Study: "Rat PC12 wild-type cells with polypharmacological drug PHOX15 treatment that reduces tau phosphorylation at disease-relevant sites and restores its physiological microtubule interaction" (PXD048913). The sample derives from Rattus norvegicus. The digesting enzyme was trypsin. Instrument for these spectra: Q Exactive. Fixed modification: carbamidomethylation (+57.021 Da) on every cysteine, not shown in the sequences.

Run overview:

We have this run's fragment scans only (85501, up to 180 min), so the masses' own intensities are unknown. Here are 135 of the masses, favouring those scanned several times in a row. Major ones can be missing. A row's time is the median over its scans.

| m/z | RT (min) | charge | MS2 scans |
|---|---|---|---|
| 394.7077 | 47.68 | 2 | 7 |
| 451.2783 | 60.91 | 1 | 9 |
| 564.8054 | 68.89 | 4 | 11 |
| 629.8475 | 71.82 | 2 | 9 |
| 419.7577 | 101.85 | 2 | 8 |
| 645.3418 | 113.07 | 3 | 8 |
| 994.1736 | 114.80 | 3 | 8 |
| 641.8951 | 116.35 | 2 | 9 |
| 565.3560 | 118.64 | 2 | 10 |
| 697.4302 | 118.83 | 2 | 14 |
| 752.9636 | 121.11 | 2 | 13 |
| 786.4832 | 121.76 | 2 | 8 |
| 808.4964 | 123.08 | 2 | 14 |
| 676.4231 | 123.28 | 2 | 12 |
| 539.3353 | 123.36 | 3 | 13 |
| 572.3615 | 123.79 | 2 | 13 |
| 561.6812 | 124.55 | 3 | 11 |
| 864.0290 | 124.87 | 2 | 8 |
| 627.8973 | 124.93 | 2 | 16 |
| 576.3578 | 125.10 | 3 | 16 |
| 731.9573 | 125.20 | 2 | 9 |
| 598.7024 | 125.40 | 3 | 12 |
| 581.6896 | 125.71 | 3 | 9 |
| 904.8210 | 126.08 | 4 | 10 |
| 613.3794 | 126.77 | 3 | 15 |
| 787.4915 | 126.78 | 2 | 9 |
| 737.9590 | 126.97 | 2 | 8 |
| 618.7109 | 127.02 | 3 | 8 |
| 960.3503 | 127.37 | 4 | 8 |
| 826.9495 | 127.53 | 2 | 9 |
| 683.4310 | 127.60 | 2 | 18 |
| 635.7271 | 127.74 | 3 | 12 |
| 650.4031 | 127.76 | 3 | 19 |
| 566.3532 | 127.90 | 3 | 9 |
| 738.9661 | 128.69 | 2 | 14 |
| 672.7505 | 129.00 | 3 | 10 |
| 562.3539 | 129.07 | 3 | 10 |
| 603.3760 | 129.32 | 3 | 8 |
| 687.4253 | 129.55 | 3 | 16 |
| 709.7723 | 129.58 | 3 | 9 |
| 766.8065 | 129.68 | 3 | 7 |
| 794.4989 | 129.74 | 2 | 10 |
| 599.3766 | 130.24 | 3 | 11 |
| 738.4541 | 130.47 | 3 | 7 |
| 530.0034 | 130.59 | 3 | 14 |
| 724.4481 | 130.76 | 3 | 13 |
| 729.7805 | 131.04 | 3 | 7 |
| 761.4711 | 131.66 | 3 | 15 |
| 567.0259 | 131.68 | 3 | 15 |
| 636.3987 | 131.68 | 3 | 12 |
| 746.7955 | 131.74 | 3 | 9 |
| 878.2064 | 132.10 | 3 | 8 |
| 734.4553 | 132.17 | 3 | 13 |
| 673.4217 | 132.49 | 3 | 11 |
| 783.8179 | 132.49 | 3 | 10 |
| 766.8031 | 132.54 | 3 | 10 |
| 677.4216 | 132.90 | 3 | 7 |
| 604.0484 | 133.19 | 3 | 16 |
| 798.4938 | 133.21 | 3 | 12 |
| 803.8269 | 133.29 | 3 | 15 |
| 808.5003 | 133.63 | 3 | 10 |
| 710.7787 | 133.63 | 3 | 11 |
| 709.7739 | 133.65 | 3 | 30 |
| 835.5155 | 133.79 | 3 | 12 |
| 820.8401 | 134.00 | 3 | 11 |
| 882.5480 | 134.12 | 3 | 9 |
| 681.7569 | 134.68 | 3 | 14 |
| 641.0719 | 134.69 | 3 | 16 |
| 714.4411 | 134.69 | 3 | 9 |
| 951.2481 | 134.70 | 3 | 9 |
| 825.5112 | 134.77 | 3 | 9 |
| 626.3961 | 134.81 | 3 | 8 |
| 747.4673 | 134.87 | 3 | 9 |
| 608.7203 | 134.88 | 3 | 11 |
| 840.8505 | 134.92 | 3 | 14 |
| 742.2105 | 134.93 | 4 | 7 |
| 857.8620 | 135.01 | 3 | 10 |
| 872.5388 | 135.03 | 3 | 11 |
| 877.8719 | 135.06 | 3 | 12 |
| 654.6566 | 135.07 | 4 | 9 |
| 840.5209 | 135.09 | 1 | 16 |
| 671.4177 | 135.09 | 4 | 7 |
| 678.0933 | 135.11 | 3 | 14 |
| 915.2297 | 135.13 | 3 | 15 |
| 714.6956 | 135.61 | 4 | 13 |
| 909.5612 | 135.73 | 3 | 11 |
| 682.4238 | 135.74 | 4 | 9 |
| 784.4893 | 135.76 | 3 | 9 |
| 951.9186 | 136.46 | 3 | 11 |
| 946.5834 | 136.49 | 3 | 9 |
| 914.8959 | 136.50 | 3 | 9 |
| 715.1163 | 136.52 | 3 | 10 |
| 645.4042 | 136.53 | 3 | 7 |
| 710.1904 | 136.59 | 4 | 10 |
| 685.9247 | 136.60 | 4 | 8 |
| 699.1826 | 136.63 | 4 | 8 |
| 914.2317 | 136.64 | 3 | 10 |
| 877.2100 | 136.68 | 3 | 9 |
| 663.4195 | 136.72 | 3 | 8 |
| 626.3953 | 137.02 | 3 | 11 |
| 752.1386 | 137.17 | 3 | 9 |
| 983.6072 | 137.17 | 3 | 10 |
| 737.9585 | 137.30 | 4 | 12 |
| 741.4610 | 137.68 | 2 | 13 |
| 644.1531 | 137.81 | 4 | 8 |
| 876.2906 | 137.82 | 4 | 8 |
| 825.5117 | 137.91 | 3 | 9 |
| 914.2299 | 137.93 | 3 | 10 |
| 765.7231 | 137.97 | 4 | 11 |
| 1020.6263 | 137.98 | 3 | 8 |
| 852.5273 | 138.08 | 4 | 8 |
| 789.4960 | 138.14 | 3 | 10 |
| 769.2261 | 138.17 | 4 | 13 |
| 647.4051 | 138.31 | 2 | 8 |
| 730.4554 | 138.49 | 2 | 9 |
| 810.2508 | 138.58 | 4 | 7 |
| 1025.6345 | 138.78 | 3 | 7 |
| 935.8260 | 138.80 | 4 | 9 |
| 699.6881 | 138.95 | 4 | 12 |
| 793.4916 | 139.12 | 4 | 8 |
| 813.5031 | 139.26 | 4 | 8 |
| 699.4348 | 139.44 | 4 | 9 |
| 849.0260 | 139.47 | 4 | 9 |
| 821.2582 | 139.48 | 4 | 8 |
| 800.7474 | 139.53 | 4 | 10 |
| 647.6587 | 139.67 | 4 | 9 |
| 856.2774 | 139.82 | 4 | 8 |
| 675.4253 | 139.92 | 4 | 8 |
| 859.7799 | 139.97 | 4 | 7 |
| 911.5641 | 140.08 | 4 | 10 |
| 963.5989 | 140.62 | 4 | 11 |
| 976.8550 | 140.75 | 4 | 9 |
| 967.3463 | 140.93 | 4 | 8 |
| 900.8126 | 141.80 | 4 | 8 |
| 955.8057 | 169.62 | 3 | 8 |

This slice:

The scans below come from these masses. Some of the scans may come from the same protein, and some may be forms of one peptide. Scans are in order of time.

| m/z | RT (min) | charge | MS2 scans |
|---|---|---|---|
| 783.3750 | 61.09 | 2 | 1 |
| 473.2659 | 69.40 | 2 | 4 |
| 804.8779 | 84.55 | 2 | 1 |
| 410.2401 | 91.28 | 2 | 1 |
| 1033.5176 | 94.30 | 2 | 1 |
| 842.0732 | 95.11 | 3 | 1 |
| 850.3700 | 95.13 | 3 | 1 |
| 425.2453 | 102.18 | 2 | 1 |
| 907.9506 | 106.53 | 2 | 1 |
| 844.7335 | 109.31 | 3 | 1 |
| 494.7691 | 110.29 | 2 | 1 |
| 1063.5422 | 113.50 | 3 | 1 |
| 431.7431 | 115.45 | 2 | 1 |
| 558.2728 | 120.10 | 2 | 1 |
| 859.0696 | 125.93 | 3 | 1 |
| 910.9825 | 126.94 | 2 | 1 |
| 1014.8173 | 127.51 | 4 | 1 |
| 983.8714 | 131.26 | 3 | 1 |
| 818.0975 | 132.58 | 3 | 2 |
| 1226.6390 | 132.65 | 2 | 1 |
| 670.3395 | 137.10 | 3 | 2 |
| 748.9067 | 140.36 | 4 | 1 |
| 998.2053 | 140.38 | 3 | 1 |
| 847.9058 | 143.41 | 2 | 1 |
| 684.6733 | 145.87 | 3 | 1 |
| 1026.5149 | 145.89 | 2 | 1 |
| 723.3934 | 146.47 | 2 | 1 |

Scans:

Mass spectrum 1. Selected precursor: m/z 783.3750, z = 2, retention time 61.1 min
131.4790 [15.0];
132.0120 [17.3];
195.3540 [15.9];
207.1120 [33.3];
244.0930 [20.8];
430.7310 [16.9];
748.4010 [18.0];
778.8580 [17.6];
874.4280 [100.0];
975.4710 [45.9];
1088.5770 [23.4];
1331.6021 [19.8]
Marked peaks: [(874.4280, "y(7)"), (975.4710, "y(8) +T"), (1088.5770, "y(9) +L"), (207.1120, "a(2)"), (244.0930, "internal-DQ")]
Putative IDs: {"SFDQLTPEESKER": 0.90}

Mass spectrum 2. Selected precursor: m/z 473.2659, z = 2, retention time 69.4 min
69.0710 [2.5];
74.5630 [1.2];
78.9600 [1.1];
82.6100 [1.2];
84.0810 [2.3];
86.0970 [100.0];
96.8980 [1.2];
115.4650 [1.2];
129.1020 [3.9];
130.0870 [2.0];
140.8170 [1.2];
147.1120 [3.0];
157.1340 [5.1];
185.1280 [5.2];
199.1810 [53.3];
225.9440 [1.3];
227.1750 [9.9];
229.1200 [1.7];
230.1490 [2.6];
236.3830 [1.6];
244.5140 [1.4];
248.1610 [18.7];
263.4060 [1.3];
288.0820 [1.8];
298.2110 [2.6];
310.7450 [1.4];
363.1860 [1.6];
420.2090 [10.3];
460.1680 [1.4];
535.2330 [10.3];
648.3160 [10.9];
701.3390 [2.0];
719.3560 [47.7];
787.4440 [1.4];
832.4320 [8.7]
Marked peaks: [(147.1120, "y(1) +K"), (248.1610, "y(2) +T"), (363.1860, "y(3) +D"), (420.2090, "y(4) +G"), (535.2330, "y(5) +D"), (648.3160, "y(6) +L"), (719.3560, "y(7) +A"), (832.4320, "y(8) +I"), (227.1750, "b(2) +II"), (298.2110, "b(3) +A"), (129.1020, "y(1)-H2O"), (130.0870, "y(1)-NH3"), (230.1490, "y(2)-H2O"), (701.3390, "y(7)-H2O"), (199.1810, "a(2)"), (157.1340, "internal-IA-CO"), (185.1280, "internal-IA"), (288.0820, "internal-DGD"), (84.0810, "immonium K-NH3"), (86.0970, "immonium L/I")]
Putative IDs: {"IIALDGDTK": 0.99}

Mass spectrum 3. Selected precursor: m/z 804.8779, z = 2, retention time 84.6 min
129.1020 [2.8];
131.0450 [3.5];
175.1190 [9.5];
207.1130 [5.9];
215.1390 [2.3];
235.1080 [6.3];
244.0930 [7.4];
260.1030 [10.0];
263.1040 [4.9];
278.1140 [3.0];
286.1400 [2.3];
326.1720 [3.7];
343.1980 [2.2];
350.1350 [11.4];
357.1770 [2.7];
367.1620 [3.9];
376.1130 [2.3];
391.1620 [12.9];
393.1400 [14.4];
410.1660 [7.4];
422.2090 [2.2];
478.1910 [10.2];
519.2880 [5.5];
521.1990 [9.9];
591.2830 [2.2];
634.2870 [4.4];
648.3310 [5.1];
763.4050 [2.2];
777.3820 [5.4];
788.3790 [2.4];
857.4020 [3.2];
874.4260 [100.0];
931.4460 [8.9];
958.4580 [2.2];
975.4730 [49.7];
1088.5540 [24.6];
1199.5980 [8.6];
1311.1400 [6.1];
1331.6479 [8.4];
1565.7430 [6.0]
Relative to scan 1, this peptide measures about 43.01 Da heavier. The peaks in common include that scan's y(7), y(8) and y(9).
Marked peaks: [(175.1190, "y(1) +R"), (519.2880, "y(4) +SKE"), (648.3310, "y(5) +E"), (874.4260, "y(7) +PE"), (975.4730, "y(8) +T"), (1088.5540, "y(9) +L"), (1331.6479, "y(11) +DQ"), (131.0450, "b(1) +[+43.0058]-S"), (278.1140, "b(2) +F"), (393.1400, "b(3) +D"), (521.1990, "b(4) +Q"), (634.2870, "b(5) +L"), (857.4020, "y(7)-NH3"), (1199.5980, "y(10)-NH3"), (260.1030, "b(2)-H2O"), (215.1390, "internal-LT"), (235.1080, "internal-FD-CO"), (244.0930, "internal-DQ"), (263.1040, "internal-FD"), (343.1980, "internal-QLT"), (357.1770, "internal-DQL"), (391.1620, "internal-FDQ")]
Putative IDs: {"[+43.0058]-SFDQLTPEESKER": 0.90}

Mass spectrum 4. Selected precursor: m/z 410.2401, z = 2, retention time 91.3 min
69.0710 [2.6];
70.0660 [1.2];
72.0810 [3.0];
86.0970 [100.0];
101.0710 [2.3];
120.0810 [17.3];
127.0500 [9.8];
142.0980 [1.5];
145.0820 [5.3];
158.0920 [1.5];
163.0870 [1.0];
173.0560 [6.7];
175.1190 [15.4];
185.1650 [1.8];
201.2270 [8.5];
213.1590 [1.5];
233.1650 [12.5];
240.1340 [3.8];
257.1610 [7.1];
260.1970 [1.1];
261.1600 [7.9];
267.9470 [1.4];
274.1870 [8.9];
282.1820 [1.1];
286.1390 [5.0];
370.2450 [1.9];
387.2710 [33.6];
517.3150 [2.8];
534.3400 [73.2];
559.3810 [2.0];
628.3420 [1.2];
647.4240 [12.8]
Marked peaks: [(175.1190, "y(1) +R"), (274.1870, "y(2) +V"), (387.2710, "y(3) +L"), (534.3400, "y(4) +F"), (647.4240, "y(5) +I"), (173.0560, "b(2) +GD"), (286.1390, "b(3) +I"), (158.0920, "y(1)-NH3"), (257.1610, "y(2)-NH3"), (370.2450, "y(3)-NH3"), (517.3150, "y(4)-NH3"), (185.1650, "internal-LV-CO"), (213.1590, "internal-LV"), (233.1650, "internal-IF-CO"), (261.1600, "internal-IF"), (72.0810, "immonium V"), (86.0970, "immonium L/I"), (120.0810, "immonium F")]
Putative IDs: {"GDIFLVR": 0.70, "GDLFLVR": 0.30}
The I/L forms fit the peaks equally well.

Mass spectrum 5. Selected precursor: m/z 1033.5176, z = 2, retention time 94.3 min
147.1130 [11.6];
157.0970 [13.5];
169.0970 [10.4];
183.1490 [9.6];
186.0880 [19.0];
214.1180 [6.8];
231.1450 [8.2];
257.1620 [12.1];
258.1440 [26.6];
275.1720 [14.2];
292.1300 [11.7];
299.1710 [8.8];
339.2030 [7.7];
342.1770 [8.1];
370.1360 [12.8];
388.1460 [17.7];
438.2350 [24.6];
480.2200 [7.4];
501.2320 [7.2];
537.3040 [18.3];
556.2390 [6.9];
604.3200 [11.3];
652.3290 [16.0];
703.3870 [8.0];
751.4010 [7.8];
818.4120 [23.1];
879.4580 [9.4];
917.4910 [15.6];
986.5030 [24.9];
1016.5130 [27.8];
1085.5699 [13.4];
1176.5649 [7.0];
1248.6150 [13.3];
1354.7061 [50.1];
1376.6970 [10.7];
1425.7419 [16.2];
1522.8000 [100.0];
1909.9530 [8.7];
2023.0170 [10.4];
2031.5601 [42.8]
Marked peaks: [(147.1130, "y(1) +K"), (275.1720, "y(2) +Q"), (438.2350, "y(3) +Y"), (537.3040, "y(4) +V"), (652.3290, "y(5) +D"), (751.4010, "y(6) +V"), (879.4580, "y(7) +Q"), (1016.5130, "y(8) +H"), (1354.7061, "y(11) +PLQ"), (1425.7419, "y(12) +A"), (1522.8000, "y(13) +P"), (1909.9530, "y(17)"), (157.0970, "b(1) +[+43.0058]-L"), (214.1180, "b(2) +G"), (342.1770, "b(3) +Q"), (257.1620, "y(2)-H2O"), (258.1440, "y(2)-NH3"), (169.0970, "internal-PA"), (186.0880, "internal-GQ"), (292.1300, "internal-YQ"), (339.2030, "internal-PLQ"), (388.1460, "internal-GQSD"), (480.2200, "internal-HQVD"), (604.3200, "internal-PLQHQ"), (703.3870, "internal-PLQHQV")]
Putative IDs: {"[+43.0058]-LGQSDPAPLQHQVDVYQK": 0.90}

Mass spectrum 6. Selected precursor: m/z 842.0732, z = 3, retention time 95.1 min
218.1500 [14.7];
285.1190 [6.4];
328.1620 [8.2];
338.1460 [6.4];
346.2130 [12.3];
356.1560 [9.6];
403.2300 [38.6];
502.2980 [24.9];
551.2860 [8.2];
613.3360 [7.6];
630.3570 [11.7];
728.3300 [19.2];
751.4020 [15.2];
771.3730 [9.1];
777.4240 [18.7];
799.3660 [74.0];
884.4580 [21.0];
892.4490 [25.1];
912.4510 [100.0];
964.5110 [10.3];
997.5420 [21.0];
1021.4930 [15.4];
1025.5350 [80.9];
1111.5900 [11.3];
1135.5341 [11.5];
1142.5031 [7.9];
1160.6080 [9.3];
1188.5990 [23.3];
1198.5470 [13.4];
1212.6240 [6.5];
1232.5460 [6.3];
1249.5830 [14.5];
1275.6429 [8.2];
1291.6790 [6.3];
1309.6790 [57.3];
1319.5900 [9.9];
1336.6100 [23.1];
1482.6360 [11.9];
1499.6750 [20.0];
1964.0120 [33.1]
Marked peaks: [(218.1500, "y(2) +AK"), (403.2300, "y(4) +GQ"), (502.2980, "y(5) +V"), (630.3570, "y(6) +Q"), (777.4240, "y(7) +F"), (892.4490, "y(8) +D"), (1021.4930, "y(9) +E"), (1135.5341, "y(10) +N"), (1249.5830, "y(11) +N"), (1336.6100, "y(12) +S"), (1499.6750, "y(13) +Y"), (728.3300, "b(6)"), (799.3660, "b(7) +A"), (912.4510, "b(8) +I"), (1025.5350, "b(9) +I"), (1188.5990, "b(10) +Y"), (1275.6429, "b(11) +S"), (613.3360, "y(6)-NH3"), (1232.5460, "y(11)-NH3"), (1319.5900, "y(12)-NH3"), (1482.6360, "y(13)-NH3"), (356.1560, "b(6)-NH3(2+)"), (771.3730, "a(7)"), (884.4580, "a(8)"), (997.5420, "a(9)"), (1160.6080, "a(10)")]
Putative IDs: {"[+43.0058]-TSRPENAIIYSNNEDFQVGQAK": 0.70}

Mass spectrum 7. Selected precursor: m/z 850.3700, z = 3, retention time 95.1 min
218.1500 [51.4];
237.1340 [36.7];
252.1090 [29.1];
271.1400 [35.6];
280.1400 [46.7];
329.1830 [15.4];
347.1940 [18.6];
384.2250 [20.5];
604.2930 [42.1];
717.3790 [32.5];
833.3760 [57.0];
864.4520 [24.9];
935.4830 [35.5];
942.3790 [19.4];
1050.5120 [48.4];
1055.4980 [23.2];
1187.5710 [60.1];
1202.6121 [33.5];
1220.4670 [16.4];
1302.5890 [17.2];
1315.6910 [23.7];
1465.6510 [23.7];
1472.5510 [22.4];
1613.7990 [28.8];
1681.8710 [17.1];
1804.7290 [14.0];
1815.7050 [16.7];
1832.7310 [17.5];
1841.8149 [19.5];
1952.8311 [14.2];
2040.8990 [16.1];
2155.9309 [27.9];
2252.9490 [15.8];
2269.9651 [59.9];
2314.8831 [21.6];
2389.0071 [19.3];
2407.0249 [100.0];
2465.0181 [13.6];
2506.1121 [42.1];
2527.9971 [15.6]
Marked peaks: [(218.1500, "y(2) +AK"), (347.1940, "y(3) +E"), (604.2930, "y(6) +GAE"), (717.3790, "y(7) +L"), (864.4520, "y(8) +F"), (935.4830, "y(9) +A"), (1050.5120, "y(10) +D"), (1187.5710, "y(11) +H"), (1302.5890, "y(12) +D"), (1465.6510, "y(13) +Y"), (1841.8149, "y(16) +NFD"), (2040.8990, "y(18) +AQ"), (2155.9309, "y(19) +D"), (2269.9651, "y(20) +N"), (2407.0249, "y(21) +H"), (280.1400, "b(2) +[+43.0058]-VH"), (1832.7310, "b(15)"), (329.1830, "y(3)-H2O"), (1952.8311, "y(17)-NH3"), (2252.9490, "y(20)-NH3"), (2389.0071, "y(21)-H2O"), (1815.7050, "b(15)-NH3"), (1804.7290, "a(15)"), (252.1090, "internal-HN")]
Putative IDs: {"[+43.0058]-VHNDAQNFDYDHDAFLGAEEAK": 0.80}

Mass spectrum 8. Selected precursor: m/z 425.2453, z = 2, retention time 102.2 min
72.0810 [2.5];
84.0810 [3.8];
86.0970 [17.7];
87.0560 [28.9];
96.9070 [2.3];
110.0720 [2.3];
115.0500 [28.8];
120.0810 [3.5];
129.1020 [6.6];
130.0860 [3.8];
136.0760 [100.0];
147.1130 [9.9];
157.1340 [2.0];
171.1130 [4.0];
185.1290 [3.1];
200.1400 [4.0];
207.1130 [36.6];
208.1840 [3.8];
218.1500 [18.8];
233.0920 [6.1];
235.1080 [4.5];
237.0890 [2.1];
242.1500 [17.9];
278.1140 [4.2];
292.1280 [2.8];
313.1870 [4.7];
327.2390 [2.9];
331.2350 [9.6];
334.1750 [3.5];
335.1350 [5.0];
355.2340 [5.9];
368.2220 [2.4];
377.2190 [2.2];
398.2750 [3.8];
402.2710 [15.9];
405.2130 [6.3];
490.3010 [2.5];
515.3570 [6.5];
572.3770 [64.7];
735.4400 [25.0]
Marked peaks: [(147.1130, "y(1) +K"), (218.1500, "y(2) +A"), (331.2350, "y(3) +L"), (402.2710, "y(4) +A"), (515.3570, "y(5) +L"), (572.3770, "y(6) +G"), (735.4400, "y(7) +Y"), (368.2220, "y(7)(2+)"), (115.0500, "b(1) +[+43.0058]-A"), (278.1140, "b(2) +Y"), (335.1350, "b(3) +G"), (129.1020, "y(1)-H2O"), (130.0860, "y(1)-NH3"), (200.1400, "y(2)-H2O"), (87.0560, "a(1)"), (157.1340, "internal-LA-CO"), (171.1130, "internal-GL"), (185.1290, "internal-LA"), (242.1500, "internal-GLA"), (334.1750, "internal-YGL"), (355.2340, "internal-GLAL"), (405.2130, "internal-YGLA"), (84.0810, "immonium K-NH3"), (86.0970, "immonium L/I"), (136.0760, "immonium Y")]
Putative IDs: {"[+43.0058]-AYGLALAK": 0.85}

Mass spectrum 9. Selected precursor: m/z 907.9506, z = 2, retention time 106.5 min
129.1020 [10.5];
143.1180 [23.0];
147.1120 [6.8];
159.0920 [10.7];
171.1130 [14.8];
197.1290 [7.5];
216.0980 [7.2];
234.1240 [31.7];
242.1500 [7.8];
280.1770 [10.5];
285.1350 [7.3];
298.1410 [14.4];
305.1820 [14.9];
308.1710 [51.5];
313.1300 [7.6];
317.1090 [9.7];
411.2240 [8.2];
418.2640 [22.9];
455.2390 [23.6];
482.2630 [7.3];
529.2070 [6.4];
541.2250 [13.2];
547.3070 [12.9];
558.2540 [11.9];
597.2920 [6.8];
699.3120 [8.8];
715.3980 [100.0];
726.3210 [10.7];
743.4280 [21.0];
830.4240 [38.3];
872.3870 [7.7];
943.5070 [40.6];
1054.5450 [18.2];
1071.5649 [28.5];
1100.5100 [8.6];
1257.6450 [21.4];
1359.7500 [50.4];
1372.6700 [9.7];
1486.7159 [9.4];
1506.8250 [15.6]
Marked peaks: [(147.1120, "y(1) +K"), (305.1820, "y(3) +AS"), (418.2640, "y(4) +L"), (547.3070, "y(5) +E"), (715.3980, "y(7) +PA"), (830.4240, "y(8) +D"), (943.5070, "y(9) +L"), (1071.5649, "y(10) +Q"), (1257.6450, "y(11) +W"), (1372.6700, "y(12) +D"), (1486.7159, "y(13) +N"), (171.1130, "b(2) +LG"), (242.1500, "b(3) +A"), (558.2540, "b(6) +SND"), (872.3870, "b(8) +WQ"), (129.1020, "y(1)-H2O"), (1054.5450, "y(10)-NH3"), (541.2250, "b(6)-NH3"), (726.3210, "b(7)-H2O"), (143.1180, "a(2)"), (216.0980, "internal-GAS"), (298.1410, "internal-PAE"), (317.1090, "internal-SND"), (411.2240, "internal-PAEL"), (482.2630, "internal-PAELA"), (159.0920, "immonium W")]
Putative IDs: {"LGASNDWQLDPAELASK": 0.99}

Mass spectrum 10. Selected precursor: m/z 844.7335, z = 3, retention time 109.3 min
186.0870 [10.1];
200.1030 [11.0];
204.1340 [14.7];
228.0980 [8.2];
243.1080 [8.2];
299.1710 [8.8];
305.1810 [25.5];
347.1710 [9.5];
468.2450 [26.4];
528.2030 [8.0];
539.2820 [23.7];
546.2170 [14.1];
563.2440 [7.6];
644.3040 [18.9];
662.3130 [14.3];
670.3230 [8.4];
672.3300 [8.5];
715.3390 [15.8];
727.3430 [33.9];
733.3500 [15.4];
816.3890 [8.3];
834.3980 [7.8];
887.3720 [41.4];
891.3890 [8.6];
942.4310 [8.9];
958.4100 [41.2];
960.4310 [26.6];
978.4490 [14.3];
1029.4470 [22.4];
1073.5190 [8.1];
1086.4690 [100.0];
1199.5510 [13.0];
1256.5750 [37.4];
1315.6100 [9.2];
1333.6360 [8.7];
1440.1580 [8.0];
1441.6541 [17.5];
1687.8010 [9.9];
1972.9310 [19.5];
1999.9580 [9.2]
Marked peaks: [(204.1340, "y(2) +GK"), (305.1810, "y(3) +T"), (468.2450, "y(4) +Y"), (539.2820, "y(5) +A"), (670.3230, "y(6) +M"), (727.3430, "y(7) +G"), (887.3720, "y(8) +C"), (958.4100, "y(9) +A"), (1029.4470, "y(10) +A"), (1086.4690, "y(11) +G"), (1199.5510, "y(12) +L"), (1256.5750, "y(13) +G"), (1441.6541, "y(15) +GQ"), (200.1030, "b(2) +QA"), (347.1710, "b(3) +F"), (563.2440, "b(5) +TD"), (662.3130, "b(6) +V"), (733.3500, "b(7) +A"), (834.3980, "b(8) +T"), (978.4490, "b(10) +GS"), (1333.6360, "b(14)"), (546.2170, "b(5)-NH3"), (644.3040, "b(6)-H2O"), (715.3390, "b(7)-H2O"), (816.3890, "b(8)-H2O"), (1073.5190, "b(11)-H2O"), (186.0870, "internal-GQ"), (243.1080, "internal-GQG"), (299.1710, "internal-LGQ")]
Putative IDs: {"QAFTDVATGSLGQGLGAACGMAYTGK": 0.99}

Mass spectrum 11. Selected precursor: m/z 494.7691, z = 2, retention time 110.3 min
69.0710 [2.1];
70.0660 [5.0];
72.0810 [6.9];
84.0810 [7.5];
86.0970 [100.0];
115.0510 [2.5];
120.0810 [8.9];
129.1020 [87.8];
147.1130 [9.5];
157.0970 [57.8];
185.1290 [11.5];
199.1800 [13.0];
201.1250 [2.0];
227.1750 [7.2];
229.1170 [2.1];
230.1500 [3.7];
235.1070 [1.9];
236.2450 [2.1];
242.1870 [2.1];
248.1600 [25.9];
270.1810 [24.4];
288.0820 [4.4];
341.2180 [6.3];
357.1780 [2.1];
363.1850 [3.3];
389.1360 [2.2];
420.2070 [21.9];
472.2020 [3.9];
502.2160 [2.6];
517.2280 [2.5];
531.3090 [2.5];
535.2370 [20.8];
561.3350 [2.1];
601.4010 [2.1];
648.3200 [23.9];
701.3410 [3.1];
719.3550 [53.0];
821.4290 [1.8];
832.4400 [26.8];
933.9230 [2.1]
Relative to scan 2, this peptide measures about 43.01 Da heavier. Recurring here: that scan's y(1), y(2), y(3), y(4), y(5), y(6), y(7) and y(8). Moved by the same mass: that scan's b(2) to 270.1810, b(3) to 341.2180.
Marked peaks: [(147.1130, "y(1) +K"), (248.1600, "y(2) +T"), (363.1850, "y(3) +D"), (420.2070, "y(4) +G"), (535.2370, "y(5) +D"), (648.3200, "y(6) +L"), (719.3550, "y(7) +A"), (832.4400, "y(8) +I"), (157.0970, "b(1) +[+43.0058]-I"), (270.1810, "b(2) +I"), (341.2180, "b(3) +A"), (230.1500, "y(2)-H2O"), (517.2280, "y(5)-H2O"), (701.3410, "y(7)-H2O"), (129.1020, "a(1)"), (242.1870, "a(2)"), (185.1290, "internal-IA"), (201.1250, "internal-LD-CO"), (229.1170, "internal-LD"), (288.0820, "internal-DGD"), (357.1780, "internal-ALDG"), (84.0810, "immonium K-NH3"), (86.0970, "immonium L/I")]
Putative IDs: {"[+43.0058]-IIALDGDTK": 0.85}

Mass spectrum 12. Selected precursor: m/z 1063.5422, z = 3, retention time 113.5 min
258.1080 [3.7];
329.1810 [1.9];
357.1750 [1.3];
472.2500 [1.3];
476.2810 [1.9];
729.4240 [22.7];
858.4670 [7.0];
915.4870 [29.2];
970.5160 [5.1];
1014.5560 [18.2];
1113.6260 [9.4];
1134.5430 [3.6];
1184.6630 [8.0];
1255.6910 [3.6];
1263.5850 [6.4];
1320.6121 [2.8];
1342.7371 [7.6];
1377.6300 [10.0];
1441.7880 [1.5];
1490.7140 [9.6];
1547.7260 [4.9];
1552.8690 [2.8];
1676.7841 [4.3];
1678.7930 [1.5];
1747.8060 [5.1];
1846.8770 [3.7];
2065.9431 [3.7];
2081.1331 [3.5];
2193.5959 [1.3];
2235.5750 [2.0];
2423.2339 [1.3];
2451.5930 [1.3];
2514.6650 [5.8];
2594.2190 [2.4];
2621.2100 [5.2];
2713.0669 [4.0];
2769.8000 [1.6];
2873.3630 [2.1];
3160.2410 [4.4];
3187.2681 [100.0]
Marked peaks: [(476.2810, "y(4)"), (729.4240, "y(7) +PGV"), (858.4670, "y(8) +E"), (915.4870, "y(9) +G"), (1014.5560, "y(10) +V"), (1113.6260, "y(11) +V"), (1184.6630, "y(12) +A"), (1255.6910, "y(13) +A"), (1342.7371, "y(14) +S"), (1441.7880, "y(15) +V"), (1134.5430, "b(9)"), (1263.5850, "b(10) +E"), (1320.6121, "b(11) +G"), (1377.6300, "b(12) +G"), (1490.7140, "b(13) +I"), (1547.7260, "b(14) +G"), (1676.7841, "b(15) +E"), (1747.8060, "b(16) +A"), (1846.8770, "b(17) +V"), (258.1080, "internal-GEA"), (329.1810, "internal-AVSA"), (357.1750, "internal-EGGI")]
Putative IDs: {"ILTVEDHYYEGGIGEAVSAAVVGEPGVTVTR": 0.99}

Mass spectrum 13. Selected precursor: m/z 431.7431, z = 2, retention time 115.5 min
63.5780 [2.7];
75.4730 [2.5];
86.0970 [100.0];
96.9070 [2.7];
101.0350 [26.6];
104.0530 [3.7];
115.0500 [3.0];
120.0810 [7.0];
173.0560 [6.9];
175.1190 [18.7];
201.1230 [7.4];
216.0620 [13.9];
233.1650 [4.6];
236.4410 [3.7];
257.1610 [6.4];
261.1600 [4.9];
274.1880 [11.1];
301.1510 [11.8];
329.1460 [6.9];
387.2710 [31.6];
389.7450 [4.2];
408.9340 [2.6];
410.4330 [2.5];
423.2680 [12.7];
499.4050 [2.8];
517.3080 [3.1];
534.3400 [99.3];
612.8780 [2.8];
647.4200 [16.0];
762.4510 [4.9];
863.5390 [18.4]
Marked peaks: [(175.1190, "y(1) +R"), (274.1880, "y(2) +V"), (387.2710, "y(3) +L"), (534.3400, "y(4) +F"), (647.4200, "y(5) +I"), (762.4510, "y(6) +D"), (101.0350, "b(1) +[+43.0058]-G"), (216.0620, "b(2) +D"), (329.1460, "b(3) +I"), (257.1610, "y(2)-NH3"), (517.3080, "y(4)-NH3"), (301.1510, "a(3)"), (233.1650, "internal-IF-CO"), (261.1600, "internal-IF"), (86.0970, "immonium L/I"), (120.0810, "immonium F")]
Putative IDs: {"[+43.0058]-GDIFLVR": 0.90}

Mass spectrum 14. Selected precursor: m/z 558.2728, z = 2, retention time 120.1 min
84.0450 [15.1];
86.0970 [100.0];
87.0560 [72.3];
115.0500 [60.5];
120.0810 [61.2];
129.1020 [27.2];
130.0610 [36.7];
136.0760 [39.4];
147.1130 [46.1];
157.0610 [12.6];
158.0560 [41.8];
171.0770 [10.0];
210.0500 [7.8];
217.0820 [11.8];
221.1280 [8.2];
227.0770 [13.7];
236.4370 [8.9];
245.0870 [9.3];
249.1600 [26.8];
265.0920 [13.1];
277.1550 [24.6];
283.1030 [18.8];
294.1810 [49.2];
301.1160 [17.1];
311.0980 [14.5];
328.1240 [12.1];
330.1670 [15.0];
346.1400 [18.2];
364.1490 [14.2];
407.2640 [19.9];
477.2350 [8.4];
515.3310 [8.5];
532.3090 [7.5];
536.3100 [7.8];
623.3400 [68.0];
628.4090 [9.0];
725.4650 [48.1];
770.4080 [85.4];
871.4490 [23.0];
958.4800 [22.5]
Marked peaks: [(147.1130, "y(1) +K"), (294.1810, "y(2) +F"), (407.2640, "y(3) +L"), (536.3100, "y(4) +E"), (623.3400, "y(5) +S"), (770.4080, "y(6) +F"), (871.4490, "y(7) +T"), (958.4800, "y(8) +S"), (158.0560, "b(1) +[+43.0058]-N"), (245.0870, "b(2) +S"), (346.1400, "b(3) +T"), (129.1020, "y(1)-H2O"), (277.1550, "y(2)-NH3"), (227.0770, "b(2)-H2O"), (328.1240, "b(3)-H2O"), (130.0610, "a(1)"), (217.0820, "internal-SE"), (330.1670, "internal-SEL"), (364.1490, "internal-FSE"), (477.2350, "internal-FSEL"), (84.0450, "immonium E-H2O"), (86.0970, "immonium L/I"), (87.0560, "immonium N"), (120.0810, "immonium F")]
Putative IDs: {"[+43.0058]-NSTFSELFK": 0.90}

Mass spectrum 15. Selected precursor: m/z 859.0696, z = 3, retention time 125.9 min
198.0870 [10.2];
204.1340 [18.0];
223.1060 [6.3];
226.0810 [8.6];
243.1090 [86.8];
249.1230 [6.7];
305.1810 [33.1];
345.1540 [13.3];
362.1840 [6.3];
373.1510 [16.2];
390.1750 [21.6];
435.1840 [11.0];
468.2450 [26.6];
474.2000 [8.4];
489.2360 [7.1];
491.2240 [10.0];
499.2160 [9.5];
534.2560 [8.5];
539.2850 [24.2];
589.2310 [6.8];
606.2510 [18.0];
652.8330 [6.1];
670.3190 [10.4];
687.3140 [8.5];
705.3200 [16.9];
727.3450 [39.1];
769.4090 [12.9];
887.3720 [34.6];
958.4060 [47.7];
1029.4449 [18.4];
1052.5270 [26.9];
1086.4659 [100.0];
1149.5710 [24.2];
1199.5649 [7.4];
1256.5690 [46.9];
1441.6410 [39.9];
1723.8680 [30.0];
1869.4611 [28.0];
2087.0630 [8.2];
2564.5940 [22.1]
Against scan 10, the neutral mass is about 43.01 Da heavier. Shared peaks include that scan's y(7), y(8), y(9), y(10), y(11), y(12), y(13) and y(15). Shifted by that mass: that scan's b(2) to 243.1090, b(3) to 390.1750, b(5) to 606.2510, b(6) to 705.3200.
Marked peaks: [(204.1340, "y(2) +GK"), (305.1810, "y(3) +T"), (468.2450, "y(4) +Y"), (539.2850, "y(5) +A"), (670.3190, "y(6) +M"), (727.3450, "y(7) +G"), (887.3720, "y(8) +C"), (958.4060, "y(9) +A"), (1029.4449, "y(10) +A"), (1086.4659, "y(11) +G"), (1199.5649, "y(12) +L"), (1256.5690, "y(13) +G"), (1441.6410, "y(15) +GQ"), (243.1090, "b(2) +[+43.0058]-QA"), (390.1750, "b(3) +F"), (491.2240, "b(4) +T"), (606.2510, "b(5) +D"), (705.3200, "b(6) +V"), (435.1840, "y(8)-H2O(2+)"), (226.0810, "b(2)-NH3"), (373.1510, "b(3)-NH3"), (474.2000, "b(4)-NH3"), (589.2310, "b(5)-NH3"), (687.3140, "b(6)-H2O"), (362.1840, "a(3)"), (249.1230, "internal-FT")]
Putative IDs: {"[+43.0058]-QAFTDVATGSLGQGLGAACGMAYTGK": 0.85}

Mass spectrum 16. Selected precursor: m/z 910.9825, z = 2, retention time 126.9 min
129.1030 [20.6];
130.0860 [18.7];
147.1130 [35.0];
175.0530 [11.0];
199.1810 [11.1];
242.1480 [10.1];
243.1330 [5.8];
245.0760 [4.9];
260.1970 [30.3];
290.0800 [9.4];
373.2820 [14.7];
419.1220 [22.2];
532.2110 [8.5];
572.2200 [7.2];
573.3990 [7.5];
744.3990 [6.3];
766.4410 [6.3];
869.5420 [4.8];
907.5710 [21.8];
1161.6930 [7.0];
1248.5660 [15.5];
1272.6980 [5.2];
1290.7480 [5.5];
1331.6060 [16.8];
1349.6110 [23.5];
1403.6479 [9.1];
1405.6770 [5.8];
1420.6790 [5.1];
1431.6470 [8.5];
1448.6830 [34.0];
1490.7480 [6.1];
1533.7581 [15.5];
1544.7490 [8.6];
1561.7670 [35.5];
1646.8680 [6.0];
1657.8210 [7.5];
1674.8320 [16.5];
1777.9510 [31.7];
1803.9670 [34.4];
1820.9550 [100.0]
Marked peaks: [(147.1130, "y(1) +K"), (260.1970, "y(2) +L"), (373.2820, "y(3) +L"), (573.3990, "y(5) +TV"), (1161.6930, "y(10)"), (766.4410, "y(13)(2+) +ELQ"), (175.0530, "b(1) +[+43.0058]-M"), (290.0800, "b(2) +D"), (419.1220, "b(3) +E"), (532.2110, "b(4) +L"), (1248.5660, "b(10)"), (1349.6110, "b(11) +T"), (1448.6830, "b(12) +V"), (1561.7670, "b(13) +L"), (1674.8320, "b(14) +L"), (129.1030, "y(1)-H2O"), (130.0860, "y(1)-NH3"), (1331.6060, "b(11)-H2O"), (1431.6470, "b(12)-NH3"), (1544.7490, "b(13)-NH3"), (1657.8210, "b(14)-NH3"), (1420.6790, "a(12)"), (1820.9550, "precursor"), (242.1480, "internal-LQ"), (243.1330, "internal-EL"), (245.0760, "internal-DE")]
Putative IDs: {"[+43.0058]-MDELQLFRGDTVLLK": 0.85}

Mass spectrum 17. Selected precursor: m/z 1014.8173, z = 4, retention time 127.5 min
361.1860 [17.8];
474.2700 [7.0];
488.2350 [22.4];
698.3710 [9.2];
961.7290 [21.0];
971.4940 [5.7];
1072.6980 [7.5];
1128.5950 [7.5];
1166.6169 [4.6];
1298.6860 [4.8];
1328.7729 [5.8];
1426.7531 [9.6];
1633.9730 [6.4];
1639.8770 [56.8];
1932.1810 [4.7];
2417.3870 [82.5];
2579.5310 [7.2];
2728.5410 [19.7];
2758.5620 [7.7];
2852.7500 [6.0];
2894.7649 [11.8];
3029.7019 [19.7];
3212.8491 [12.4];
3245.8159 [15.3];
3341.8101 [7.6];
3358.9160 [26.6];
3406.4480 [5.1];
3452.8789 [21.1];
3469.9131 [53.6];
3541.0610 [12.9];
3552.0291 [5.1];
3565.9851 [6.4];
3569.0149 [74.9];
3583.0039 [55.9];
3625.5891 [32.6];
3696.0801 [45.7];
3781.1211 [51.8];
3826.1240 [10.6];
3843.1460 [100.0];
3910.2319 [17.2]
Marked peaks: [(488.2350, "y(4)"), (698.3710, "y(6) +PL"), (2417.3870, "y(21)"), (2758.5620, "y(24) +IID"), (3469.9131, "y(31)"), (3583.0039, "y(32) +I"), (3696.0801, "y(33) +I"), (3843.1460, "y(34) +F"), (361.1860, "b(3) +NVF"), (474.2700, "b(4) +I"), (1298.6860, "b(12)"), (1639.8770, "b(15) +IID"), (2728.5410, "b(25)"), (3245.8159, "b(29)"), (3358.9160, "b(30) +I"), (3569.0149, "b(32) +PL"), (3781.1211, "b(34) +PD"), (1426.7531, "y(12)-NH3"), (3452.8789, "y(31)-NH3"), (3565.9851, "y(32)-NH3"), (3826.1240, "y(34)-NH3"), (3552.0291, "b(32)-NH3")]
Putative IDs: {"NVFIIGATNRPDIIDPAILRPGRLDQLIYIPLPDEK": 0.90}

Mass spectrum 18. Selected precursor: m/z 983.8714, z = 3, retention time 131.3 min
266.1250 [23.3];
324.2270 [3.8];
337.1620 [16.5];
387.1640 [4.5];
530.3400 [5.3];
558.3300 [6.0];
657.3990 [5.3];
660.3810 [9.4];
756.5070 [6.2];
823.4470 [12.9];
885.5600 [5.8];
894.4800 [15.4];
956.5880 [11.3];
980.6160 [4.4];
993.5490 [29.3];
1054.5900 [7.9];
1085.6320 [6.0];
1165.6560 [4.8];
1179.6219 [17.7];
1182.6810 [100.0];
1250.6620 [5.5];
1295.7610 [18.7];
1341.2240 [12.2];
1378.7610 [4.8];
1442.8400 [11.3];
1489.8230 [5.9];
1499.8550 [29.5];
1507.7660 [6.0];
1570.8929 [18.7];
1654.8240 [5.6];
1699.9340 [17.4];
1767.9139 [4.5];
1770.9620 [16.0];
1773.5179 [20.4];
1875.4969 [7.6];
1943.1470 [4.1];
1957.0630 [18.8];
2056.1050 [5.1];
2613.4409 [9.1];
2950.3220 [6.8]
Marked peaks: [(530.3400, "y(4)"), (756.5070, "y(6) +LL"), (885.5600, "y(7) +E"), (956.5880, "y(8) +A"), (1085.6320, "y(9) +E"), (1182.6810, "y(10) +P"), (1295.7610, "y(11) +L"), (1442.8400, "y(12) +F"), (1499.8550, "y(13) +G"), (1570.8929, "y(14) +A"), (1699.9340, "y(15) +E"), (1770.9620, "y(16) +A"), (1957.0630, "y(17) +W"), (2056.1050, "y(18) +V"), (2613.4409, "y(23)"), (266.1250, "b(3) +GHA"), (337.1620, "b(4) +A"), (660.3810, "b(7) +PIL"), (823.4470, "b(8) +Y"), (894.4800, "b(9) +A"), (993.5490, "b(10) +V"), (1179.6219, "b(11) +W"), (1250.6620, "b(12) +A"), (1507.7660, "b(15) +EAG"), (1654.8240, "b(16) +F"), (1767.9139, "b(17) +L"), (1165.6560, "y(10)-NH3"), (324.2270, "internal-PIL"), (387.1640, "internal-WAE"), (558.3300, "internal-PILYA"), (657.3990, "internal-PILYAV")]
Putative IDs: {"GHAAPILYAVWAEAGFLPEAELLNLRK": 0.99}

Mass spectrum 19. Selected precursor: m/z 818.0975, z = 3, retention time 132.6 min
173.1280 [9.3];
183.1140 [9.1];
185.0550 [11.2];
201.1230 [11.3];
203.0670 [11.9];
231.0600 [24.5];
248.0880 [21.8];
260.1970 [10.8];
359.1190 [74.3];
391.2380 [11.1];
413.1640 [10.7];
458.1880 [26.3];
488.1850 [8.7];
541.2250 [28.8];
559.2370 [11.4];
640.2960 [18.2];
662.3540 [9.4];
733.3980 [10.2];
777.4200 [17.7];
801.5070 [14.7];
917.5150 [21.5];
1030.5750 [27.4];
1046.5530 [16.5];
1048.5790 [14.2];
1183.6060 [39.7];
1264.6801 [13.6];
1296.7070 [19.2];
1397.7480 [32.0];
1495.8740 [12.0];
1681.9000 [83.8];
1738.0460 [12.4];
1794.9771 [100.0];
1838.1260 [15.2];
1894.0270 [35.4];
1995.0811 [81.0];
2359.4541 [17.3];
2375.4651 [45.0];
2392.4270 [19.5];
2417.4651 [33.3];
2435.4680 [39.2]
Marked peaks: [(260.1970, "y(2) +LK"), (391.2380, "y(3) +M"), (662.3540, "y(6) +AAE"), (733.3980, "y(7) +A"), (917.5150, "y(9) +AL"), (1046.5530, "y(10) +E"), (1183.6060, "y(11) +H"), (1296.7070, "y(12) +L"), (1397.7480, "y(13) +T"), (777.4200, "y(15)(2+) +GV"), (1681.9000, "y(17) +GA"), (1794.9771, "y(18) +I"), (1894.0270, "y(19) +V"), (1995.0811, "y(20) +T"), (231.0600, "b(2) +DD"), (359.1190, "b(3) +Q"), (458.1880, "b(4) +V"), (559.2370, "b(5) +T"), (541.2250, "b(5)-H2O"), (640.2960, "b(6)-H2O"), (203.0670, "a(2)"), (173.1280, "internal-VT-CO"), (183.1140, "internal-VT-H2O"), (201.1230, "internal-VT")]
Putative IDs: {"DDQVTVIGAGVTLHEALAAAEMLK": 0.99}

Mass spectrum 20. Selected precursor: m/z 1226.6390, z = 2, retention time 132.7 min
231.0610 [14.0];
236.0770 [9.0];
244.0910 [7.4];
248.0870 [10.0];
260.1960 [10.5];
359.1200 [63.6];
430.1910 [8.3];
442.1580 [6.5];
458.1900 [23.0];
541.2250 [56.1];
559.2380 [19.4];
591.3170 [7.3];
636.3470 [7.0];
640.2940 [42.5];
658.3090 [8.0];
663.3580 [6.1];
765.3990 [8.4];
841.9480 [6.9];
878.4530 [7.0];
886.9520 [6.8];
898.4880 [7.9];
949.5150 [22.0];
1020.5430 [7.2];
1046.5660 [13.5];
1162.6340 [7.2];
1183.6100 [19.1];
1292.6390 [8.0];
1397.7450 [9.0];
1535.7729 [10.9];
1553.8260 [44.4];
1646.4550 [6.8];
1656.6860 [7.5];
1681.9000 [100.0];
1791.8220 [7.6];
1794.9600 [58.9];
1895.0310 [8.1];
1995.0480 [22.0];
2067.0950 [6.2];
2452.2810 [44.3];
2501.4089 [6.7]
The same neutral mass as scan 19, in a different charge state and at about the same time. Shared peaks include that scan's b(4), b(5), y(2), y(10), y(11), y(13), y(17) and y(18).
Marked peaks: [(260.1960, "y(2) +LK"), (591.3170, "y(5) +AEM"), (1046.5660, "y(10)"), (1183.6100, "y(11) +H"), (1397.7450, "y(13) +TL"), (1553.8260, "y(15) +GV"), (1681.9000, "y(17) +GA"), (1794.9600, "y(18) +I"), (231.0610, "b(2) +DD"), (359.1200, "b(3) +Q"), (458.1900, "b(4) +V"), (559.2380, "b(5) +T"), (658.3090, "b(6) +V"), (1535.7729, "b(15)"), (541.2250, "b(5)-H2O"), (640.2940, "b(6)-H2O"), (886.9520, "b(18)-H2O(2+)"), (430.1910, "a(4)"), (2452.2810, "precursor"), (244.0910, "internal-DQ")]
Putative IDs: {"DDQVTVIGAGVTLHEALAAAEMLK": 0.99}

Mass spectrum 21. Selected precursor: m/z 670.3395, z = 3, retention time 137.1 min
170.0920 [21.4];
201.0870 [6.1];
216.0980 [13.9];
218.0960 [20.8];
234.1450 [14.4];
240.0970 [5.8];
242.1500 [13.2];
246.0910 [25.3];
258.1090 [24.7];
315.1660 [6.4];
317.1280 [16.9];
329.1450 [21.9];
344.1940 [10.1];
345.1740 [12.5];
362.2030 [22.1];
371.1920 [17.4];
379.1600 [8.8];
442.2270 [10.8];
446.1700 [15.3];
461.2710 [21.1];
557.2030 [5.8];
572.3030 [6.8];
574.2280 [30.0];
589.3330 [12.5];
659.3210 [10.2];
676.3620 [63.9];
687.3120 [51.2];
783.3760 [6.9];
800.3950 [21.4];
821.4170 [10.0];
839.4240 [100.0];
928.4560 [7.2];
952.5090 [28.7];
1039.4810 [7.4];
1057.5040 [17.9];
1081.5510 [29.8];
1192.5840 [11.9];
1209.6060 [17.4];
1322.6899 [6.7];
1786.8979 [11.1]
Marked peaks: [(234.1450, "y(2) +SK"), (362.2030, "y(3) +Q"), (461.2710, "y(4) +V"), (589.3330, "y(5) +Q"), (676.3620, "y(6) +S"), (839.4240, "y(7) +Y"), (952.5090, "y(8) +I"), (1081.5510, "y(9) +E"), (1209.6060, "y(10) +Q"), (1322.6899, "y(11) +I"), (246.0910, "b(2) +NM"), (317.1280, "b(3) +A"), (446.1700, "b(4) +E"), (574.2280, "b(5) +Q"), (687.3120, "b(6) +I"), (800.3950, "b(7) +I"), (928.4560, "b(8) +Q"), (1057.5040, "b(9) +E"), (344.1940, "y(3)-H2O"), (345.1740, "y(3)-NH3"), (572.3030, "y(5)-NH3"), (821.4170, "y(7)-H2O"), (1192.5840, "y(10)-NH3"), (557.2030, "b(5)-NH3"), (783.3760, "b(7)-NH3"), (1039.4810, "b(9)-H2O"), (218.0960, "a(2)"), (659.3210, "a(6)"), (201.0870, "internal-AE"), (216.0980, "internal-SQ"), (240.0970, "internal-EQ-H2O"), (242.1500, "internal-QI"), (258.1090, "internal-EQ"), (315.1660, "internal-SQV"), (329.1450, "internal-AEQ"), (371.1920, "internal-EQI"), (379.1600, "internal-YSQ"), (442.2270, "internal-AEQI")]
Putative IDs: {"NMAEQIIQEIYSQVQSK": 0.99}

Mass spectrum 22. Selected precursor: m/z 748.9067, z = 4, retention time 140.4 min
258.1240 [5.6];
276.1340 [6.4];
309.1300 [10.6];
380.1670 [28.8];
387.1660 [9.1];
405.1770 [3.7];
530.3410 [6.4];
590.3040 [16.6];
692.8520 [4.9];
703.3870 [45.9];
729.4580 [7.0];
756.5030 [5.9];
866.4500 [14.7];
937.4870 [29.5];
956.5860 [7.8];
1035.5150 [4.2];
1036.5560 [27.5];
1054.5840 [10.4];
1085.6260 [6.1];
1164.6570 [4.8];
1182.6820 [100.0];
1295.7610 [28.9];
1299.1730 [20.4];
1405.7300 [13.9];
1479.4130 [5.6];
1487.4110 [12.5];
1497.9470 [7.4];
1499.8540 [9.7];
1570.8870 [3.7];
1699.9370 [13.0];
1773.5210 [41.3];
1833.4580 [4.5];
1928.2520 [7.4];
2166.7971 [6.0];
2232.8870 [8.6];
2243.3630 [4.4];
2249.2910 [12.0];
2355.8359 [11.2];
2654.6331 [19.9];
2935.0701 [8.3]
Compared with scan 18, the neutral mass is about 43.01 Da heavier. The peaks in common include that scan's y(6), y(8), y(9), y(10), y(11), y(13), y(14) and y(15). Shifted by that mass: scan 18's b(3) to 309.1300, b(4) to 380.1670, b(7) to 703.3870, b(8) to 866.4500, b(9) to 937.4870.
Marked peaks: [(530.3410, "y(4)"), (756.5030, "y(6) +LL"), (956.5860, "y(8) +AE"), (1085.6260, "y(9) +E"), (1182.6820, "y(10) +P"), (1295.7610, "y(11) +L"), (1499.8540, "y(13) +GF"), (1570.8870, "y(14) +A"), (1699.9370, "y(15) +E"), (309.1300, "b(3) +[+43.0058]-GHA"), (380.1670, "b(4) +A"), (590.3040, "b(6) +PI"), (703.3870, "b(7) +L"), (866.4500, "b(8) +Y"), (937.4870, "b(9) +A"), (1036.5560, "b(10) +V"), (258.1240, "internal-WA"), (276.1340, "internal-AGF"), (387.1660, "internal-WAE"), (405.1770, "internal-EAGF")]
Putative IDs: {"[+43.0058]-GHAAPILYAVWAEAGFLPEAELLNLRK": 0.85}

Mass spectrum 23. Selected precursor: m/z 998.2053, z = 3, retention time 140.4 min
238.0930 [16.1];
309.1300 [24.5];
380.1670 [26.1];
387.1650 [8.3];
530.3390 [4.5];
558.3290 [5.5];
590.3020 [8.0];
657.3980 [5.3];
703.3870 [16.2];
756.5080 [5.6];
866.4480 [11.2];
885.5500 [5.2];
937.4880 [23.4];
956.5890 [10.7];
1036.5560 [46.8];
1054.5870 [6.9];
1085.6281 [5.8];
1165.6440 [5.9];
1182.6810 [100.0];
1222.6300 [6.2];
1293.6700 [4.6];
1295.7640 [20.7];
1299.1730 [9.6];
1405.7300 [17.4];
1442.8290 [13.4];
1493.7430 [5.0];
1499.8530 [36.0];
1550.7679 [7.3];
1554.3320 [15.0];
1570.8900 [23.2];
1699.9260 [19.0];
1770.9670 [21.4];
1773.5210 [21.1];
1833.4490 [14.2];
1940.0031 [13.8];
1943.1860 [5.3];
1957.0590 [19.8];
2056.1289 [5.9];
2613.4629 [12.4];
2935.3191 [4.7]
The same neutral mass as scan 22, at another charge and at about the same time. The peaks in common include that scan's y(6), y(8), y(9), y(10), y(11), y(13), y(14) and y(15).
Marked peaks: [(530.3390, "y(4)"), (756.5080, "y(6) +LL"), (885.5500, "y(7) +E"), (956.5890, "y(8) +A"), (1085.6281, "y(9) +E"), (1182.6810, "y(10) +P"), (1295.7640, "y(11) +L"), (1442.8290, "y(12) +F"), (1499.8530, "y(13) +G"), (1570.8900, "y(14) +A"), (1699.9260, "y(15) +E"), (1770.9670, "y(16) +A"), (1957.0590, "y(17) +W"), (2056.1289, "y(18) +V"), (238.0930, "b(2) +[+43.0058]-GH"), (309.1300, "b(3) +A"), (380.1670, "b(4) +A"), (590.3020, "b(6) +PI"), (703.3870, "b(7) +L"), (866.4480, "b(8) +Y"), (937.4880, "b(9) +A"), (1036.5560, "b(10) +V"), (1222.6300, "b(11) +W"), (1293.6700, "b(12) +A"), (1493.7430, "b(14) +EA"), (1550.7679, "b(15) +G"), (1165.6440, "y(10)-NH3"), (387.1650, "internal-WAE"), (558.3290, "internal-PILYA"), (657.3980, "internal-PILYAV")]
Putative IDs: {"[+43.0058]-GHAAPILYAVWAEAGFLPEAELLNLRK": 0.90}

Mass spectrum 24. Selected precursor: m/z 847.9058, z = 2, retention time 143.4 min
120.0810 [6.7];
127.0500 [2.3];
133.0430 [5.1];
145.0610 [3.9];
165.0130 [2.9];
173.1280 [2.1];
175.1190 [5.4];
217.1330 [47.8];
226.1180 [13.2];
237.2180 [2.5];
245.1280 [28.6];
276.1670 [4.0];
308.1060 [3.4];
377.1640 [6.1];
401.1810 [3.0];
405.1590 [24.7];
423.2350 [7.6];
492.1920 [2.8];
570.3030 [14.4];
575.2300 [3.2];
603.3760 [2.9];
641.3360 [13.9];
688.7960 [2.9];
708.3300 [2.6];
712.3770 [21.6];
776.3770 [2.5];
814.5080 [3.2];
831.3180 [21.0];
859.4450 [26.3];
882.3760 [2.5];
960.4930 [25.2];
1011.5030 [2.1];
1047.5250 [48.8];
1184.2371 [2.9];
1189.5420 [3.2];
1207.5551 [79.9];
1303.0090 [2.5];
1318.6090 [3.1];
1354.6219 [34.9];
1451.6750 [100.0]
Marked peaks: [(175.1190, "y(1) +R"), (276.1670, "y(2) +T"), (423.2350, "y(3) +F"), (570.3030, "y(4) +F"), (641.3360, "y(5) +A"), (712.3770, "y(6) +A"), (859.4450, "y(7) +F"), (960.4930, "y(8) +T"), (1047.5250, "y(9) +S"), (1207.5551, "y(10) +C"), (1354.6219, "y(11) +F"), (1451.6750, "y(12) +P"), (145.0610, "b(1) +[+43.0058]-T"), (1189.5420, "y(10)-H2O"), (226.1180, "b(2)-H2O"), (217.1330, "internal-PF-CO"), (245.1280, "internal-PF"), (308.1060, "internal-FC"), (405.1590, "internal-PFC"), (492.1920, "internal-PFCS"), (120.0810, "immonium F"), (133.0430, "immonium C(cam)")]
Putative IDs: {"[+43.0058]-TVPFCSTFAAFFTR": 0.90}

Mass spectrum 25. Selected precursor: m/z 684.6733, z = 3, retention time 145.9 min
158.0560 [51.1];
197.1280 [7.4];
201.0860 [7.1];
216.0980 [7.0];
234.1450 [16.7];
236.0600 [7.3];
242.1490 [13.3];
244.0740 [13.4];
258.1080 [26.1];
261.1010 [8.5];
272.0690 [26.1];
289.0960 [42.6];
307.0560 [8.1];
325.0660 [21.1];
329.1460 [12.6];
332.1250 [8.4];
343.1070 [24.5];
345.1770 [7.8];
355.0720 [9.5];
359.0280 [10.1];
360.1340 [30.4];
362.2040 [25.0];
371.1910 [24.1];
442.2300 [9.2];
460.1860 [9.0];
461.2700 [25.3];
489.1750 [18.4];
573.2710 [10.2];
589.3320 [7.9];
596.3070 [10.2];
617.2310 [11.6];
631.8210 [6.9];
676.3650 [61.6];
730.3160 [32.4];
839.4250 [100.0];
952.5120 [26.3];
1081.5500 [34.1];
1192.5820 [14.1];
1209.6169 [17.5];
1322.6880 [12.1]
Compared with scan 21, this peptide measures about 43.00 Da heavier. The peaks in common include scan 21's y(4), y(5), y(6), y(7), y(8), y(9), y(10) and y(11). Moved by the same mass: scan 21's b(2) to 289.0960, b(3) to 360.1340, b(4) to 489.1750, b(5) to 617.2310, b(6) to 730.3160.
Marked peaks: [(234.1450, "y(2) +SK"), (362.2040, "y(3) +Q"), (461.2700, "y(4) +V"), (589.3320, "y(5) +Q"), (676.3650, "y(6) +S"), (839.4250, "y(7) +Y"), (952.5120, "y(8) +I"), (1081.5500, "y(9) +E"), (1209.6169, "y(10) +Q"), (1322.6880, "y(11) +I"), (158.0560, "b(1) +[+43.0058]-N"), (289.0960, "b(2) +M"), (360.1340, "b(3) +A"), (489.1750, "b(4) +E"), (617.2310, "b(5) +Q"), (730.3160, "b(6) +I"), (345.1770, "y(3)-NH3"), (1192.5820, "y(10)-NH3"), (596.3070, "y(10)-H2O(2+)"), (272.0690, "b(2)-NH3"), (343.1070, "b(3)-NH3"), (261.1010, "a(2)"), (201.0860, "internal-AE"), (216.0980, "internal-SQ"), (242.1490, "internal-QI"), (258.1080, "internal-EQ"), (329.1460, "internal-AEQ"), (332.1250, "internal-MAE"), (371.1910, "internal-EQI"), (442.2300, "internal-AEQI"), (460.1860, "internal-MAEQ")]
Putative IDs: {"[+43.0058]-NMAEQIIQEIYSQVQSK": 0.85}

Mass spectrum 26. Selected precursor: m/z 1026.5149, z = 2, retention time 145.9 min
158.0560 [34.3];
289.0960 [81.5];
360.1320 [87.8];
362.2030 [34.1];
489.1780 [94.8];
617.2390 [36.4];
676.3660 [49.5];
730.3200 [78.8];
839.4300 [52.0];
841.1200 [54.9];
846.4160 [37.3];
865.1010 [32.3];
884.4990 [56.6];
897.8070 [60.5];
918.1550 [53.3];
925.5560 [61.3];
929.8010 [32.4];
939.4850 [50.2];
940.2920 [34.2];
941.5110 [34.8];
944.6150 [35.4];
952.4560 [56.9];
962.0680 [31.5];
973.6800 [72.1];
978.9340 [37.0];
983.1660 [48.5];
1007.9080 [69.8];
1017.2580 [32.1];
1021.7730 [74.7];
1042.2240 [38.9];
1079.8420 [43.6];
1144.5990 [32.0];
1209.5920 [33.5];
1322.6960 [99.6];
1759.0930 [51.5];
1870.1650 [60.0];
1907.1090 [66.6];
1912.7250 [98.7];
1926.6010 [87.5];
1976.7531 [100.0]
The same neutral mass as scan 25, in a different charge state and at about the same time. Shared peaks include scan 25's b(4), b(5), b(6), y(3), y(6), y(7), y(10) and y(11).
Marked peaks: [(362.2030, "y(3) +QSK"), (676.3660, "y(6) +SQV"), (839.4300, "y(7) +Y"), (1209.5920, "y(10) +QEI"), (1322.6960, "y(11) +I"), (158.0560, "b(1) +[+43.0058]-N"), (289.0960, "b(2) +M"), (360.1320, "b(3) +A"), (489.1780, "b(4) +E"), (617.2390, "b(5) +Q"), (730.3200, "b(6) +I"), (939.4850, "y(16)-NH3(2+)")]
Putative IDs: {"[+43.0058]-NMAEQIIQEIYSQVQSK": 0.90}

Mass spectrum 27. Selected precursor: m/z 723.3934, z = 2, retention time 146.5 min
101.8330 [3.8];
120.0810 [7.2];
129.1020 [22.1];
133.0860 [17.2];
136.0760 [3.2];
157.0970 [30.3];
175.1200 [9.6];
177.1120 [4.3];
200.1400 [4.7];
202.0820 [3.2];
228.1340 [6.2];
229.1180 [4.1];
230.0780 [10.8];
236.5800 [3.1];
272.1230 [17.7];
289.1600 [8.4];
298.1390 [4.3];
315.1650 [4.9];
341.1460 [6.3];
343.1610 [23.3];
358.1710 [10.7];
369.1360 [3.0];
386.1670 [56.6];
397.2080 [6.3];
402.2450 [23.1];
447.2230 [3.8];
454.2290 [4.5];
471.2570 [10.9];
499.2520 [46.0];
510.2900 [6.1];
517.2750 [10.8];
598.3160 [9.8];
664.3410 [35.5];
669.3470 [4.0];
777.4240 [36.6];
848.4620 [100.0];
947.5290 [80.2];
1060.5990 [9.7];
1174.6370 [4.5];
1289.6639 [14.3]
Marked peaks: [(175.1200, "y(1) +R"), (289.1600, "y(2) +N"), (402.2450, "y(3) +I"), (517.2750, "y(4) +D"), (664.3410, "y(5) +F"), (777.4240, "y(6) +I"), (848.4620, "y(7) +A"), (947.5290, "y(8) +V"), (1060.5990, "y(9) +L"), (1174.6370, "y(10) +N"), (1289.6639, "y(11) +D"), (157.0970, "b(1) +[+43.0058]-L"), (272.1230, "b(2) +D"), (386.1670, "b(3) +N"), (499.2520, "b(4) +L"), (598.3160, "b(5) +V"), (669.3470, "b(6) +A"), (369.1360, "b(3)-NH3"), (129.1020, "a(1)"), (358.1710, "a(3)"), (471.2570, "a(4)"), (200.1400, "internal-NL-CO"), (202.0820, "internal-DN-CO"), (228.1340, "internal-NL"), (229.1180, "internal-DI"), (230.0780, "internal-DN"), (343.1610, "internal-DNL"), (447.2230, "internal-AIFD"), (120.0810, "immonium F")]
Putative IDs: {"[+43.0058]-LDNLVAIFDINR": 0.90}

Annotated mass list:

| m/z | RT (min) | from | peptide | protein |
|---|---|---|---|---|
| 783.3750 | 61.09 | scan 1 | SFDQLTPEESKER | Calu |
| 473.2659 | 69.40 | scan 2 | IIALDGDTK | Tkt |
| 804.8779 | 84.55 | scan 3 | [+43.0058]-SFDQLTPEESKER | Calu |
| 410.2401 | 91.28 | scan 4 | GDIFLVR (I or L uncertain) | Vcp |
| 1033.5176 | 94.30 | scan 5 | [+43.0058]-LGQSDPAPLQHQVDVYQK | Tkt |
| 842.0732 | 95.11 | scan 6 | [+43.0058]-TSRPENAIIYSNNEDFQVGQAK (uncertain) | Tkt, if the peptide is right |
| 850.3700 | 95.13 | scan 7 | [+43.0058]-VHNDAQNFDYDHDAFLGAEEAK (uncertain) | Calu, if the peptide is right |
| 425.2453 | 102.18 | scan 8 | [+43.0058]-AYGLALAK | Tkt |
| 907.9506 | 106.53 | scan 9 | LGASNDWQLDPAELASK | Kyat1 |
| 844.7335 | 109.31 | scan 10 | QAFTDVATGSLGQGLGAACGMAYTGK | Tkt |
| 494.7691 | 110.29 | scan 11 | [+43.0058]-IIALDGDTK | Tkt |
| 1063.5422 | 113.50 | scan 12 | ILTVEDHYYEGGIGEAVSAAVVGEPGVTVTR | a variant or close relative of Tkt |
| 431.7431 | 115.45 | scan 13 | [+43.0058]-GDIFLVR | Vcp |
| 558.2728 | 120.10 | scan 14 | [+43.0058]-NSTFSELFK | Tkt |
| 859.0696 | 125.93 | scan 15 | [+43.0058]-QAFTDVATGSLGQGLGAACGMAYTGK | Tkt |
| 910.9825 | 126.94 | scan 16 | [+43.0058]-MDELQLFRGDTVLLK | Vcp |
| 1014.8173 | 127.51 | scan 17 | NVFIIGATNRPDIIDPAILRPGRLDQLIYIPLPDEK | Vcp |
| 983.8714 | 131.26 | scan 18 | GHAAPILYAVWAEAGFLPEAELLNLRK | Tkt |
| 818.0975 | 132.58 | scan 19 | DDQVTVIGAGVTLHEALAAAEMLK | Tkt |
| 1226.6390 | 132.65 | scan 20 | DDQVTVIGAGVTLHEALAAAEMLK | Tkt |
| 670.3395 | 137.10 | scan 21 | NMAEQIIQEIYSQVQSK | Tkt |
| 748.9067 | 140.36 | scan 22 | [+43.0058]-GHAAPILYAVWAEAGFLPEAELLNLRK | Tkt |
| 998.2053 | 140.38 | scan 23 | [+43.0058]-GHAAPILYAVWAEAGFLPEAELLNLRK | Tkt |
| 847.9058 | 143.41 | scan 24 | [+43.0058]-TVPFCSTFAAFFTR | Tkt |
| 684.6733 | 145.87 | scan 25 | [+43.0058]-NMAEQIIQEIYSQVQSK | Tkt |
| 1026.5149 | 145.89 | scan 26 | [+43.0058]-NMAEQIIQEIYSQVQSK | Tkt |
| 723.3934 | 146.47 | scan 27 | [+43.0058]-LDNLVAIFDINR | Tkt |

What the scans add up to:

- Scans 2, 5, 8, 10, 11, 12, 14, 15, 18, 19, 20, 21, 22, 23, 24, 25, 26 and 27: 11 peptides of Transketolase (Tkt, P50137) or of its close relatives. Scan 6 may belong here too.
- Scans 4, 13, 16 and 17: 3 peptides of Transitional endoplasmic reticulum ATPase (Vcp, P46462). These scans cover residues 46-60, 149-155 and 616-651 of its 806 residues.